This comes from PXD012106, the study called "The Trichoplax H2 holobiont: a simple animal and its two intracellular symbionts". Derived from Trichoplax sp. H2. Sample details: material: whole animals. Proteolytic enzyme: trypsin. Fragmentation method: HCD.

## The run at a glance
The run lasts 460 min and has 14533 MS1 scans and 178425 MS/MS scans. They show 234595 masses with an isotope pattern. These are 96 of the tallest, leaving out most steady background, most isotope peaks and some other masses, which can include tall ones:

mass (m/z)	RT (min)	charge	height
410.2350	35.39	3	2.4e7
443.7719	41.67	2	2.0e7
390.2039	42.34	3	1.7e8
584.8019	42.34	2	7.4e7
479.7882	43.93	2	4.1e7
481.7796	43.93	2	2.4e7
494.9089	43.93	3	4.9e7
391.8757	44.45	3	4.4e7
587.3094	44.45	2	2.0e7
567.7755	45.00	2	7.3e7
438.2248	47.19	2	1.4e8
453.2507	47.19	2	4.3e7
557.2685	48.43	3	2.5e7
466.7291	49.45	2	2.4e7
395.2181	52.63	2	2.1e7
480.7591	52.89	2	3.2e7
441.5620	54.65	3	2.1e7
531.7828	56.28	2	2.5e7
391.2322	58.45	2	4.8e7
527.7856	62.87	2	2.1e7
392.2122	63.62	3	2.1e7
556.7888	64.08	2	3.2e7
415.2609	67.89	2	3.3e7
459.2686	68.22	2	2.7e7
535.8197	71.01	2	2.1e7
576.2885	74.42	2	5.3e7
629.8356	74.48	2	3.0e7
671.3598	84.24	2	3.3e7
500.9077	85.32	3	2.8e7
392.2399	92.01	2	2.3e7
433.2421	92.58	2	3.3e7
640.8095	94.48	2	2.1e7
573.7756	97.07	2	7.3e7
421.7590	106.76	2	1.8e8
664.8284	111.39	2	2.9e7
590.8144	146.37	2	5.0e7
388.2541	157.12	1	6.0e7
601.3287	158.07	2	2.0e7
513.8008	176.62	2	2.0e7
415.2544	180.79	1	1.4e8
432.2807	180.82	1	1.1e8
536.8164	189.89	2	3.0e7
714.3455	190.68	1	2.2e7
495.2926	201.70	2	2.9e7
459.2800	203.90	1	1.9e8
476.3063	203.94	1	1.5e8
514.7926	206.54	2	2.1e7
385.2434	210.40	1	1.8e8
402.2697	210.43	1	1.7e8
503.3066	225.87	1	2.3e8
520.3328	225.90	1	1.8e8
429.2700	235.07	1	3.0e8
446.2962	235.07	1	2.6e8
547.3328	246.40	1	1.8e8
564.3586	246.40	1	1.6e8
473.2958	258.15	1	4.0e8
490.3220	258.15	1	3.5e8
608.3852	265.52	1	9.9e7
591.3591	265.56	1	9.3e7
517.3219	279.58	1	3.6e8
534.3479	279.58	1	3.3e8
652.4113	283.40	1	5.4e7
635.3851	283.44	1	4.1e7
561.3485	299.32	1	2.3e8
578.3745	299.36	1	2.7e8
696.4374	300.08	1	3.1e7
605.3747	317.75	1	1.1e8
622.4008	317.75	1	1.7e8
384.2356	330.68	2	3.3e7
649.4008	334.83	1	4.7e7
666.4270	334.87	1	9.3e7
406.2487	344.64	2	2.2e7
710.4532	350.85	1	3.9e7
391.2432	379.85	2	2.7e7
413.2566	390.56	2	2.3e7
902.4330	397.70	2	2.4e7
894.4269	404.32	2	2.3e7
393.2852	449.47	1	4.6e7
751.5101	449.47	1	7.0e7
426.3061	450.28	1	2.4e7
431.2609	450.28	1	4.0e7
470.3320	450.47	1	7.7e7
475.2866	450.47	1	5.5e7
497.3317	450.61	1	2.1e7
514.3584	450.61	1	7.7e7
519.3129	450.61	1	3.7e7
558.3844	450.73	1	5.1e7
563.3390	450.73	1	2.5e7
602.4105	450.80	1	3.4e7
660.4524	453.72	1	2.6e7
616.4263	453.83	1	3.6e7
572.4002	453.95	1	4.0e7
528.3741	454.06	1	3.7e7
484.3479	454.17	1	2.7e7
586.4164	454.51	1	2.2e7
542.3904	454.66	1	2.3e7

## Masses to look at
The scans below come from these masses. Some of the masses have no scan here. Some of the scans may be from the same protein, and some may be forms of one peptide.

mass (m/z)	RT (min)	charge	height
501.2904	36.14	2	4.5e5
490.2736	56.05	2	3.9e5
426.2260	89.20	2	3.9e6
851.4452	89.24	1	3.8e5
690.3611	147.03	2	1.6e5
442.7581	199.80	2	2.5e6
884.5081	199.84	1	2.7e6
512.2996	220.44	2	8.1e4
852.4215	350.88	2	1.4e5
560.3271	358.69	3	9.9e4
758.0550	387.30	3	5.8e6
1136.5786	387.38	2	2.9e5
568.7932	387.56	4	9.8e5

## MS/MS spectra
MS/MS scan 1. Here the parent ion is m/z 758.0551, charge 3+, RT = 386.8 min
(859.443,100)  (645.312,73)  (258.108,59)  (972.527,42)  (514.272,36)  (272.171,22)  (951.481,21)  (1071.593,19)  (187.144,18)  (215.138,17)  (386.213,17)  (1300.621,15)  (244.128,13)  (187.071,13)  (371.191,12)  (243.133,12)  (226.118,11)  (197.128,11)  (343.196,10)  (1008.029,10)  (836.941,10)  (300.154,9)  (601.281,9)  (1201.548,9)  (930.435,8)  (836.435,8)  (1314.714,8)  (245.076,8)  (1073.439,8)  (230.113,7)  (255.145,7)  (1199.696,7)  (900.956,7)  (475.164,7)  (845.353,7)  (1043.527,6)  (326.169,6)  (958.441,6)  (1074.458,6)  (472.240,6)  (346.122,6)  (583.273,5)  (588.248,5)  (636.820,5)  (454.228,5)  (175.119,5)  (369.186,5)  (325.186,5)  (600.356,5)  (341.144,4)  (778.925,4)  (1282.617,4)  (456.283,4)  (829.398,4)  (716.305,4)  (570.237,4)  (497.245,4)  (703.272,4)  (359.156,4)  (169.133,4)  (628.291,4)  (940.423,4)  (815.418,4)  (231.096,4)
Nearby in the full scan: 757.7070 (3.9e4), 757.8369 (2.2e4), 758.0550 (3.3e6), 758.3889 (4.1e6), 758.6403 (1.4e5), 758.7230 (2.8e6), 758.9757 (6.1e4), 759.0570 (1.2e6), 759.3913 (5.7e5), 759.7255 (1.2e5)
Possible peptides:
1. AGELTEDEIDKVITIMQNPR (99%)
Source protein: Small ribosomal subunit protein uS13 (TRIADDRAFT_35456, B3RN79, Trichoplax adhaerens)
Peak annotations:
m/z 175.119: y1
m/z 272.171: y2
m/z 386.213: y3
m/z 514.272: y4
m/z 645.312: y5
m/z 859.443: y7
m/z 972.527: y8
m/z 1071.593: y9
m/z 1199.696: y10
m/z 1314.714: y11
m/z 778.925: y13 2+
m/z 836.435: y14 2+
m/z 900.956: y15 2+
m/z 951.481: y16 2+
m/z 1008.029: y17 2+
m/z 258.108: b3
m/z 371.191: b4
m/z 472.240: b5
m/z 601.281: b6
m/z 716.305: b7
m/z 845.353: b8
m/z 958.441: b9
m/z 1201.548: b11
m/z 1300.621: b12
m/z 255.145: y2-NH3
m/z 369.186: y3-NH3
m/z 497.245: y4-NH3
m/z 628.291: y5-NH3
m/z 454.228: b5-H2O
m/z 583.273: b6-H2O
m/z 940.423: b9-H2O
m/z 1282.617: b12-H2O
m/z 230.113: a3
m/z 343.196: a4
m/z 930.435: a9
m/z 187.071: internal GE
m/z 187.144: internal LT-CO
m/z 197.128: internal LT-H2O
m/z 215.138: internal LT
m/z 231.096: internal TE
m/z 243.133: internal EL
m/z 244.128: internal DK
m/z 245.076: internal ED
m/z 300.154: internal GEL
m/z 346.122: internal TED
m/z 456.283: internal IDKV
m/z 475.164: internal TEDE
m/z 836.941: y14 2+ iso1

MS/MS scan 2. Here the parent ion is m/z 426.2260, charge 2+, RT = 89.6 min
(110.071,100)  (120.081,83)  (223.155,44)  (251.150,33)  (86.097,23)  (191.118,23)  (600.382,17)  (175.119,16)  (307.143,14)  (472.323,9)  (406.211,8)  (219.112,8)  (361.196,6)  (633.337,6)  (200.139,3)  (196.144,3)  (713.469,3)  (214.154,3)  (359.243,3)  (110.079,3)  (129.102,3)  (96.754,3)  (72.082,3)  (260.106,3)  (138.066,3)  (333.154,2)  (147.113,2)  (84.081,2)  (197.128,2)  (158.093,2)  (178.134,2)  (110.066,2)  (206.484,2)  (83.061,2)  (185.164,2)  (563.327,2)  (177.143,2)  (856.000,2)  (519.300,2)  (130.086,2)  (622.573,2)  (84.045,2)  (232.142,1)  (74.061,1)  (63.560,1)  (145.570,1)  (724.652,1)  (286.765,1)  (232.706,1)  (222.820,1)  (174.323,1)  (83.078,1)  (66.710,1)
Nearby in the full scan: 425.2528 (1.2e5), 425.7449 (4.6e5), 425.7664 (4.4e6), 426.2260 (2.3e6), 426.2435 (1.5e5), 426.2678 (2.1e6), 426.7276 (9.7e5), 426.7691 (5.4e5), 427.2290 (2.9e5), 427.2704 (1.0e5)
Possible peptides:
1. FANIVC[Carbamidomethyl]K (99%)
Source protein: Small ribosomal subunit protein uS13 (TRIADDRAFT_35456, B3RN79, Trichoplax adhaerens)
Peak annotations:
m/z 147.113: y1
m/z 307.143: y2
m/z 406.211: y3
m/z 519.300: y4
m/z 633.337: y5
m/z 219.112: b2
m/z 333.154: b3
m/z 129.102: y1-H2O
m/z 130.086: y1-NH3
m/z 191.118: a2
m/z 72.082: immonium V
m/z 84.081: immonium K-NH3
m/z 86.097: immonium L/I
m/z 120.081: immonium F

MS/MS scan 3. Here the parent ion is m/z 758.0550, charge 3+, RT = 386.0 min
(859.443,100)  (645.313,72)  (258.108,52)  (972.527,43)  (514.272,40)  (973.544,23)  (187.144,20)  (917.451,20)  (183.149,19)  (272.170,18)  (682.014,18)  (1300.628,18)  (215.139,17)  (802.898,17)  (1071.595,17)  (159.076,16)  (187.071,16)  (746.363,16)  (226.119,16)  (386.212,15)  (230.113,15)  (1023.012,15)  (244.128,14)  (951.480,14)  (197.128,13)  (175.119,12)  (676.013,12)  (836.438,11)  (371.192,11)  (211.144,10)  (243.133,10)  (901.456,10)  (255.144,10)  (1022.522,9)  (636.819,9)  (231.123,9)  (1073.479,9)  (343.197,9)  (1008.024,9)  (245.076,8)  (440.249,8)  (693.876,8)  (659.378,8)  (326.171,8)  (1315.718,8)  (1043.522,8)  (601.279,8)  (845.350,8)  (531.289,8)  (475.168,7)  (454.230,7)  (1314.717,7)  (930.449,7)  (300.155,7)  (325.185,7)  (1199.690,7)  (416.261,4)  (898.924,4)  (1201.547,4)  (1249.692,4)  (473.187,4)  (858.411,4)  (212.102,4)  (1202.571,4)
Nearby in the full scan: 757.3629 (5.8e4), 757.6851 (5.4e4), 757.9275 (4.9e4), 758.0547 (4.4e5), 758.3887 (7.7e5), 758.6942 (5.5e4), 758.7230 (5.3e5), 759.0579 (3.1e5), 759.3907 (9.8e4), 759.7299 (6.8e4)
Same precursor as scan 1. The peaks in common include scan 1's y7, y8, y9, y10, y11, y14 2+, y16 2+ and y17 2+.
Possible peptides:
1. AGELTEDEIDKVITIMQNPR (99%)
Source protein: Small ribosomal subunit protein uS13 (TRIADDRAFT_35456, B3RN79, Trichoplax adhaerens)
Peak annotations:
m/z 175.119: y1
m/z 272.170: y2
m/z 386.212: y3
m/z 514.272: y4
m/z 645.313: y5
m/z 859.443: y7
m/z 972.527: y8
m/z 1071.595: y9
m/z 1199.690: y10
m/z 1314.717: y11
m/z 836.438: y14 2+
m/z 951.480: y16 2+
m/z 1008.024: y17 2+
m/z 258.108: b3
m/z 371.192: b4
m/z 601.279: b6
m/z 845.350: b8
m/z 1201.547: b11
m/z 1300.628: b12
m/z 255.144: y2-NH3
m/z 454.230: b5-H2O
m/z 230.113: a3
m/z 343.197: a4
m/z 159.076: internal GE-CO
m/z 187.071: internal GE
m/z 187.144: internal LT-CO
m/z 197.128: internal LT-H2O
m/z 212.102: internal NP
m/z 215.139: internal LT
m/z 243.133: internal EL
m/z 244.128: internal DK
m/z 245.076: internal ED
m/z 300.155: internal GEL
m/z 473.187: internal DEID
m/z 475.168: internal TEDE
m/z 1315.718: y11 iso1

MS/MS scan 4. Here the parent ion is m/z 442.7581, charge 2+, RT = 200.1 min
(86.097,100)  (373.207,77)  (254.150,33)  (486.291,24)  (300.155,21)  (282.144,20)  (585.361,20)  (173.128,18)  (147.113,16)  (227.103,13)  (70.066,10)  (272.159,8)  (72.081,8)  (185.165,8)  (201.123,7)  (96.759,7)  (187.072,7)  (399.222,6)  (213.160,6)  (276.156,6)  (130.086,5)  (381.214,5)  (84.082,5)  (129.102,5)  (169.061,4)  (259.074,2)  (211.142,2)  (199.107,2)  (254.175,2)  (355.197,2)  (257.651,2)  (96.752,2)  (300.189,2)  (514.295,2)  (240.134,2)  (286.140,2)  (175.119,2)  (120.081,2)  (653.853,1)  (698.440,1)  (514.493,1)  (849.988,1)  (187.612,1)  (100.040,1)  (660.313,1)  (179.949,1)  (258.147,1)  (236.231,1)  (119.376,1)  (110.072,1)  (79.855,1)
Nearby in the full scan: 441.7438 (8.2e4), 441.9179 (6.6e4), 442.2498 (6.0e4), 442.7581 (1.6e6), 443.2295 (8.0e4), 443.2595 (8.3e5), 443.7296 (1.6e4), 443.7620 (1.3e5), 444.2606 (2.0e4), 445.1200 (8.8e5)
Possible peptides:
1. [Acetyl]-GSLVLPEK (99%)
Source protein: Small ribosomal subunit protein uS13 (TRIADDRAFT_35456, B3RN79, Trichoplax adhaerens)
Peak annotations:
m/z 147.113: y1
m/z 276.156: y2
m/z 373.207: y3
m/z 486.291: y4
m/z 585.361: y5
m/z 698.440: y6
m/z 100.040: b1
m/z 187.072: b2
m/z 300.155: b3
m/z 399.222: b4
m/z 129.102: y1-H2O
m/z 130.086: y1-NH3
m/z 258.147: y2-H2O
m/z 355.197: y3-H2O
m/z 169.061: b2-H2O
m/z 282.144: b3-H2O
m/z 381.214: b4-H2O
m/z 272.159: a3
m/z 173.128: internal SL-CO
m/z 185.165: internal LV-CO
m/z 199.107: internal PE-CO
m/z 201.123: internal SL
m/z 211.142: internal LP
m/z 213.160: internal LV
m/z 227.103: internal PE
m/z 300.189: internal SLV
m/z 70.066: immonium P
m/z 72.081: immonium V
m/z 84.082: immonium K-NH3
m/z 86.097: immonium L/I

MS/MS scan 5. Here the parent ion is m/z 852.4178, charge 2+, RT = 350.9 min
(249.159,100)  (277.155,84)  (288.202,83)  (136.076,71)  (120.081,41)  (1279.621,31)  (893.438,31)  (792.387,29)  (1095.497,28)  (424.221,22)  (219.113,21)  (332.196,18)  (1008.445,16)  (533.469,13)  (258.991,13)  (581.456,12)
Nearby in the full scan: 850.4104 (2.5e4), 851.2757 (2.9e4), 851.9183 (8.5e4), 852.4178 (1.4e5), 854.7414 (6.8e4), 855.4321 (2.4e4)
Possible peptides:
1. YLFALSDTPYEDLR picked at isotope +1 (90%)
Source protein: Uncharacterized protein (TRIADDRAFT_63110, B3RW74, Trichoplax adhaerens)
Peak annotations:
m/z 288.202: y2
m/z 792.387: y6
m/z 893.438: y7
m/z 1095.497: y9
m/z 1279.621: y11
m/z 277.155: b2
m/z 424.221: b3
m/z 249.159: a2
m/z 219.113: internal FA
m/z 332.196: internal LFA
m/z 120.081: immonium F
m/z 136.076: immonium Y

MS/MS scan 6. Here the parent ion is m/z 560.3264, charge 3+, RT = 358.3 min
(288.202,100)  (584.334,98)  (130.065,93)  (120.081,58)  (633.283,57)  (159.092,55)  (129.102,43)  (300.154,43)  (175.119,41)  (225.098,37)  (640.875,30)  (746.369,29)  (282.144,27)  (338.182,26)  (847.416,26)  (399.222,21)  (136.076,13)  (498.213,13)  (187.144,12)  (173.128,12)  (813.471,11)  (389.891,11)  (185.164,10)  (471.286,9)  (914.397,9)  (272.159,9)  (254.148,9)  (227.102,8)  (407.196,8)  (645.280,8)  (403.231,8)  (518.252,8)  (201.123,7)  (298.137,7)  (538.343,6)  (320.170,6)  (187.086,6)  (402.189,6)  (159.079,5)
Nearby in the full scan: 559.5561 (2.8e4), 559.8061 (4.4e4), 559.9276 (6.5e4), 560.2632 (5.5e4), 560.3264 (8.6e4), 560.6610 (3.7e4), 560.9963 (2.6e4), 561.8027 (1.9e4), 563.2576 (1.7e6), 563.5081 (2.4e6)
Possible peptides:
1. [Acetyl]-GSLVLPEKFQHILR (99%)
Source protein: Small ribosomal subunit protein uS13 (TRIADDRAFT_35456, B3RN79, Trichoplax adhaerens)
Peak annotations:
m/z 175.119: y1
m/z 288.202: y2
m/z 538.343: y4
m/z 813.471: y6
m/z 471.286: y7 2+
m/z 584.334: y9 2+
m/z 640.875: y10 2+
m/z 300.154: b3
m/z 399.222: b4
m/z 282.144: b3-H2O
m/z 159.079: a2
m/z 272.159: a3
m/z 173.128: internal SL-CO
m/z 201.123: internal SL
m/z 227.102: internal PE
m/z 120.081: immonium F
Likely also present: SHIC[Carbamidomethyl]FWTIDDDLR (3+, m/z 559.93): b2 225.098, b3 338.182, y3 403.231, b4 498.213, y4 518.252, y5 633.283, b5 645.280, y6 746.369, y7 847.416

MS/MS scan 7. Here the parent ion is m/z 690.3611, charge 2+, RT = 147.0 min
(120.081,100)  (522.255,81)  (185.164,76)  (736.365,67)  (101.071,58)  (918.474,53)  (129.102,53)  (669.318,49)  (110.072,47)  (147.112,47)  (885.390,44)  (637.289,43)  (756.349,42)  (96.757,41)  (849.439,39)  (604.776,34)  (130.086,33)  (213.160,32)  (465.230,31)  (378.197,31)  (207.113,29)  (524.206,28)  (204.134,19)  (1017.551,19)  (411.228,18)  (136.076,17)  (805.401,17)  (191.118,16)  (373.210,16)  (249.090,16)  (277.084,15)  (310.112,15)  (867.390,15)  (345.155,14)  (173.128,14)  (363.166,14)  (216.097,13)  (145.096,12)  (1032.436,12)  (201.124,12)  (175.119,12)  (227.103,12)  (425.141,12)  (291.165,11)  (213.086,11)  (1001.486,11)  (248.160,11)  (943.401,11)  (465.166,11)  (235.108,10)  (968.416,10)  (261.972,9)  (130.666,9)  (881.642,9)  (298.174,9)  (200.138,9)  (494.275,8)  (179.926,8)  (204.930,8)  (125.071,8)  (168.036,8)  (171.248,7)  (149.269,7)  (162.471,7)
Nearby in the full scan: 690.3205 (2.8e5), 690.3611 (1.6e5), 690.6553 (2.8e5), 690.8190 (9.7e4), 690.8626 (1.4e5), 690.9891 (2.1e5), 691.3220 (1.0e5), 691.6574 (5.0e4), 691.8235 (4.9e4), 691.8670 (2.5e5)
Possible peptides:
1. FSQVLSNNLETK (99%)
Source protein: Small ribosomal subunit protein uS13 (TRIADDRAFT_35456, B3RN79, Trichoplax adhaerens)
Peak annotations:
m/z 147.112: y1
m/z 248.160: y2
m/z 805.401: y7
m/z 918.474: y8
m/z 1017.551: y9
m/z 235.108: b2
m/z 363.166: b3
m/z 129.102: y1-H2O
m/z 130.086: y1-NH3
m/z 345.155: b3-H2O
m/z 207.113: a2
m/z 101.071: immonium Q
m/z 120.081: immonium F
Likely also present: IVDGHDVISTM[Oxidation]ESFGSSSGK (3+, m/z 690.32): y2 204.134, b2 213.160, y3 291.165, y4 378.197, y5 465.230, b6 637.289, y7 669.318, b7 736.365, y8 756.349, b8 849.439, y9 885.390

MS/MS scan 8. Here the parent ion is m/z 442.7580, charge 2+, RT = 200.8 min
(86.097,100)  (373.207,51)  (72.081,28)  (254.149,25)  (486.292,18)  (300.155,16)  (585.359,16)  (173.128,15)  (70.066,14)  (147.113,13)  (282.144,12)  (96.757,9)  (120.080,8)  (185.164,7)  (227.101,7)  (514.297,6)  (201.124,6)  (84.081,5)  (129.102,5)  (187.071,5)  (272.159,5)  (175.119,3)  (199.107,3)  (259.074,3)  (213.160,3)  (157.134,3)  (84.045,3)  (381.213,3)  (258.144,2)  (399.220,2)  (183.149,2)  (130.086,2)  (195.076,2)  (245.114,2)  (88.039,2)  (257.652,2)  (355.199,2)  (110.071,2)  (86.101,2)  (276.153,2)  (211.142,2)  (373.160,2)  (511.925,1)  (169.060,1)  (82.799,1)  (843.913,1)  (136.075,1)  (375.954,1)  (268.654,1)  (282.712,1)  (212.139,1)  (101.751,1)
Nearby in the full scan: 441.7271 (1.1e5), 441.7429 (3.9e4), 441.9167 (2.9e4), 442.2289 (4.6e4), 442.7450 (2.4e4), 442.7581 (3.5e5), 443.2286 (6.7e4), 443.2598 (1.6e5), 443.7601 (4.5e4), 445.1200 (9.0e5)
The same precursor as scan 4. The peaks in common include that scan's b2, b3, b4, y1, y2, y3, y4 and y5.
Possible peptides:
1. [Acetyl]-GSLVLPEK (99%)
Source protein: Small ribosomal subunit protein uS13 (TRIADDRAFT_35456, B3RN79, Trichoplax adhaerens)
Peak annotations:
m/z 147.113: y1
m/z 276.153: y2
m/z 373.207: y3
m/z 486.292: y4
m/z 585.359: y5
m/z 187.071: b2
m/z 300.155: b3
m/z 399.220: b4
m/z 129.102: y1-H2O
m/z 130.086: y1-NH3
m/z 258.144: y2-H2O
m/z 355.199: y3-H2O
m/z 169.060: b2-H2O
m/z 282.144: b3-H2O
m/z 381.213: b4-H2O
m/z 272.159: a3
m/z 173.128: internal SL-CO
m/z 183.149: internal LP-CO
m/z 185.164: internal LV-CO
m/z 199.107: internal PE-CO
m/z 201.124: internal SL
m/z 211.142: internal LP
m/z 213.160: internal LV
m/z 227.101: internal PE
m/z 70.066: immonium P
m/z 72.081: immonium V
m/z 84.045: immonium E-H2O
m/z 84.081: immonium K-NH3
m/z 86.097: immonium L/I

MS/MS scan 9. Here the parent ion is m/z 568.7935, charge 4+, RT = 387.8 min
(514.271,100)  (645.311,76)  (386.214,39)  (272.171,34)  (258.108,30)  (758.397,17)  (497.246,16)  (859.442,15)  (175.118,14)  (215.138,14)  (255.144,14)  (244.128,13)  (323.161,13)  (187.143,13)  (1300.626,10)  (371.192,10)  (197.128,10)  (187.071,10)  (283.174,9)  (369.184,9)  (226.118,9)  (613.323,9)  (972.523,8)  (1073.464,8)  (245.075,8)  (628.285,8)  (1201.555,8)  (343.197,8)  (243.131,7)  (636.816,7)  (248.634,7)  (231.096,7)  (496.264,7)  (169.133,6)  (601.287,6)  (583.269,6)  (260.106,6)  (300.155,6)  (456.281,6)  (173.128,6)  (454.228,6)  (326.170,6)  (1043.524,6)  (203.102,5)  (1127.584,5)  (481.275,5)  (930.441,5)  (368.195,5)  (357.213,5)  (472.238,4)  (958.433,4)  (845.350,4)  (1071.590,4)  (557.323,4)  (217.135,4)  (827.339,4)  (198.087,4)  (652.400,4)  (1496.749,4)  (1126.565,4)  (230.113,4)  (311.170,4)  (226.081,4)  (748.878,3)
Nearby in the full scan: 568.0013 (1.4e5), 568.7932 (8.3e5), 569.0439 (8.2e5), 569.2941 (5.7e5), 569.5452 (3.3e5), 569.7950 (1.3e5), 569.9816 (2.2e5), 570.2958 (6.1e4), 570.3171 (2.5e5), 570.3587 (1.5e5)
The same neutral mass as scan 1, at another charge. Shared peaks include that scan's y1, y2, y3, y4, y5, y7, y8 and y9.
Possible peptides:
1. AGELTEDEIDKVITIMQNPR (99%)
Source protein: Small ribosomal subunit protein uS13 (TRIADDRAFT_35456, B3RN79, Trichoplax adhaerens)
Peak annotations:
m/z 175.118: y1
m/z 272.171: y2
m/z 386.214: y3
m/z 514.271: y4
m/z 645.311: y5
m/z 323.161: y5 2+
m/z 758.397: y6
m/z 859.442: y7
m/z 972.523: y8
m/z 1071.590: y9
m/z 258.108: b3
m/z 371.192: b4
m/z 472.238: b5
m/z 601.287: b6
m/z 845.350: b8
m/z 958.433: b9
m/z 1073.464: b10
m/z 1201.555: b11
m/z 1300.626: b12
m/z 255.144: y2-NH3
m/z 369.184: y3-NH3
m/z 496.264: y4-H2O
m/z 497.246: y4-NH3
m/z 628.285: y5-NH3
m/z 454.228: b5-H2O
m/z 583.269: b6-H2O
m/z 827.339: b8-H2O
m/z 1496.749: b14-H2O
m/z 748.878: b14-H2O 2+
m/z 230.113: a3
m/z 343.197: a4
m/z 930.441: a9
m/z 187.071: internal GE
m/z 187.143: internal LT-CO
m/z 197.128: internal LT-H2O
m/z 203.102: internal TE-CO
m/z 215.138: internal LT
m/z 231.096: internal TE
m/z 243.131: internal EL
m/z 244.128: internal DK
m/z 245.075: internal ED
m/z 260.106: internal MQ
m/z 300.155: internal GEL
m/z 357.213: internal IDK
m/z 456.281: internal IDKV

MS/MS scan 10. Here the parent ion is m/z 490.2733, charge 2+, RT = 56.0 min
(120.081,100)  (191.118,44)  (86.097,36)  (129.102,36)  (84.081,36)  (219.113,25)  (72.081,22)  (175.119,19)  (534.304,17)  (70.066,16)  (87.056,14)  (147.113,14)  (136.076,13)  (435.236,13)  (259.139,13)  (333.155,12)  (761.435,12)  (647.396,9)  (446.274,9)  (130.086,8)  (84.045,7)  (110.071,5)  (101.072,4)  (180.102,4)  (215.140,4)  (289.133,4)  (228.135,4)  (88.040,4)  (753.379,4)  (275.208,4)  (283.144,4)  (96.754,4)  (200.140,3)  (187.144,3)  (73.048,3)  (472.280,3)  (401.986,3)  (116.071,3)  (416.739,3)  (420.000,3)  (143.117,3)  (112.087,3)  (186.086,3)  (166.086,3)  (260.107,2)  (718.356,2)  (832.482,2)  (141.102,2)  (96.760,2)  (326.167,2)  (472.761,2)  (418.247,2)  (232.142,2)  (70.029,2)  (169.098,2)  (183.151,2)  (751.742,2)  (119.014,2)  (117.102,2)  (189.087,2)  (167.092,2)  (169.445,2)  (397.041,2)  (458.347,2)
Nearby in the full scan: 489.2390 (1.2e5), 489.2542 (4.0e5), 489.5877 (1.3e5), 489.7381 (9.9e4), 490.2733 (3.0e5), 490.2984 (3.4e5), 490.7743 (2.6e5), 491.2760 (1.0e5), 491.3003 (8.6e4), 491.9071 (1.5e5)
Relative to scan 2, this peptide measures about 128.09 Da heavier. The peaks in common include that scan's b2, b3 and y1. Moved by the same mass: scan 2's y2 to 435.236 (y3 here), y3 to 534.304 (y4 here), y4 to 647.396 (y5 here), y5 to 761.435 (y6 here).
Possible peptides:
1. FANIVC[Carbamidomethyl]KK (99%)
Source protein: Small ribosomal subunit protein uS13 (TRIADDRAFT_35456, B3RN79, Trichoplax adhaerens)
Peak annotations:
m/z 147.113: y1
m/z 275.208: y2
m/z 435.236: y3
m/z 534.304: y4
m/z 647.396: y5
m/z 761.435: y6
m/z 832.482: y7
m/z 416.739: y7 2+
m/z 219.113: b2
m/z 333.155: b3
m/z 129.102: y1-H2O
m/z 130.086: y1-NH3
m/z 191.118: a2
m/z 186.086: internal AN
m/z 200.140: internal NI-CO
m/z 228.135: internal NI
m/z 260.107: internal VC[Carbamidomethyl]
m/z 289.133: internal C[Carbamidomethyl]K
m/z 72.081: immonium V
m/z 84.081: immonium K-NH3
m/z 86.097: immonium L/I
m/z 87.056: immonium N
m/z 120.081: immonium F

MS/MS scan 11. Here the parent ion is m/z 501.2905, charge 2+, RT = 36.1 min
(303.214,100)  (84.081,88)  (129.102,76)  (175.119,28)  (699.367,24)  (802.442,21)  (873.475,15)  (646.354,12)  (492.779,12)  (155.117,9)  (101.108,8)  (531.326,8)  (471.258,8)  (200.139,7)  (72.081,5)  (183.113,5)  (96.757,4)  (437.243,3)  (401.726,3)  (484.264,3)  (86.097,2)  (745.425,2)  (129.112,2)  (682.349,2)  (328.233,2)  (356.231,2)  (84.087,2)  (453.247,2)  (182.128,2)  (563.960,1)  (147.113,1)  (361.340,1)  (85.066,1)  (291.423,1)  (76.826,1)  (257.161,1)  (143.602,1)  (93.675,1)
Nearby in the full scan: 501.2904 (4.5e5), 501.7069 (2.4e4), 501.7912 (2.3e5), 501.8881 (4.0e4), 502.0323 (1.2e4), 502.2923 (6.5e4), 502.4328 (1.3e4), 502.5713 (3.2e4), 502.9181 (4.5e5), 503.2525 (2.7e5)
Possible peptides:
1. KAGVDIDKR (99%)
Source protein: Small ribosomal subunit protein uS13 (TRIADDRAFT_35456, B3RN79, Trichoplax adhaerens)
Peak annotations:
m/z 175.119: y1
m/z 303.214: y2
m/z 531.326: y4
m/z 646.354: y5
m/z 745.425: y6
m/z 802.442: y7
m/z 401.726: y7 2+
m/z 873.475: y8
m/z 437.243: y8 2+
m/z 200.139: b2
m/z 257.161: b3
m/z 356.231: b4
m/z 471.258: b5
m/z 699.367: b7
m/z 182.128: b2-H2O
m/z 183.113: b2-NH3
m/z 453.247: b5-H2O
m/z 682.349: b7-NH3
m/z 101.108: a1
m/z 328.233: a4
m/z 492.779: precursor-NH3 2+
m/z 72.081: immonium V
m/z 84.081: immonium K-NH3
m/z 86.097: immonium L/I
m/z 129.112: immonium R

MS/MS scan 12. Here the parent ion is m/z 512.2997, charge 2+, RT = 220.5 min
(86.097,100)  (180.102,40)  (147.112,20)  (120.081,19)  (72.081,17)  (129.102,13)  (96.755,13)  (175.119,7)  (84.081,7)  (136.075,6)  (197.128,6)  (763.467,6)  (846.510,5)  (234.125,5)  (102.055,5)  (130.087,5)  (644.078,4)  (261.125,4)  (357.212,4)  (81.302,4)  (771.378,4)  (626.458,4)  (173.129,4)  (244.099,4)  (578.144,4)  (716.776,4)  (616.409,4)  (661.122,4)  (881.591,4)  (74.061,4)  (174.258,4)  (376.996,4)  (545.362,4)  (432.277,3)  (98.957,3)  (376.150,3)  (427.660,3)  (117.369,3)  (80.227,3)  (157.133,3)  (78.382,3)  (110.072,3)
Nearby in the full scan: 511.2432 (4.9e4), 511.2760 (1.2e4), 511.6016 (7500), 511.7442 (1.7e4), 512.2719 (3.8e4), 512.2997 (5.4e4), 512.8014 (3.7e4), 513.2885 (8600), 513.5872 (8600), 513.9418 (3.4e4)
Possible peptides:
1. IM[Oxidation]FALTAIK (99%)
Source protein: Small ribosomal subunit protein uS13 (TRIADDRAFT_35456, B3RN79, Trichoplax adhaerens)
Peak annotations:
m/z 147.112: y1
m/z 432.277: y4
m/z 545.362: y5
m/z 763.467: y7
m/z 261.125: b2
m/z 129.102: y1-H2O
m/z 130.087: y1-NH3
m/z 197.128: b2-CH4SO
m/z 357.212: internal ALTA
m/z 74.061: immonium T
m/z 84.081: immonium K-NH3
m/z 86.097: immonium L/I
m/z 120.081: immonium F

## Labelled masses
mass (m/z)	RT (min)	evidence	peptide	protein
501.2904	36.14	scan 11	KAGVDIDKR	Small ribosomal subunit protein uS13 (B3RN79)
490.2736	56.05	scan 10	FANIVC[Carbamidomethyl]KK	Small ribosomal subunit protein uS13 (B3RN79)
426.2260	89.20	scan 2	FANIVC[Carbamidomethyl]K	Small ribosomal subunit protein uS13 (B3RN79)
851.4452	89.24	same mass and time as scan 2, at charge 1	FANIVC[Carbamidomethyl]K	Small ribosomal subunit protein uS13 (B3RN79)
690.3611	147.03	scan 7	FSQVLSNNLETK	Small ribosomal subunit protein uS13 (B3RN79)
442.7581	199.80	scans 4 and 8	[Acetyl]-GSLVLPEK	Small ribosomal subunit protein uS13 (B3RN79)
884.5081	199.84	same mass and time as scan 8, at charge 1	[Acetyl]-GSLVLPEK	Small ribosomal subunit protein uS13 (B3RN79)
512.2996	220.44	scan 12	IM[Oxidation]FALTAIK	Small ribosomal subunit protein uS13 (B3RN79)
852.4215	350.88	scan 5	YLFALSDTPYEDLR picked at isotope +1	Uncharacterized protein (B3RW74)
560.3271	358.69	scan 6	[Acetyl]-GSLVLPEKFQHILR	Small ribosomal subunit protein uS13 (B3RN79)
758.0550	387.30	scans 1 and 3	AGELTEDEIDKVITIMQNPR	Small ribosomal subunit protein uS13 (B3RN79)
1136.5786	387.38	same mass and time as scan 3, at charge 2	AGELTEDEIDKVITIMQNPR	Small ribosomal subunit protein uS13 (B3RN79)
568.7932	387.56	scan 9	AGELTEDEIDKVITIMQNPR	Small ribosomal subunit protein uS13 (B3RN79)

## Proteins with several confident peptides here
- Scans 1, 2, 3, 4, 6, 7, 8, 9, 10, 11 and 12: 8 peptides of Small ribosomal subunit protein uS13 (TRIADDRAFT_35456, B3RN79, Trichoplax adhaerens). These scans cover residues 2-15, 27-35, 41-76 and 96-107 of its 153 residues.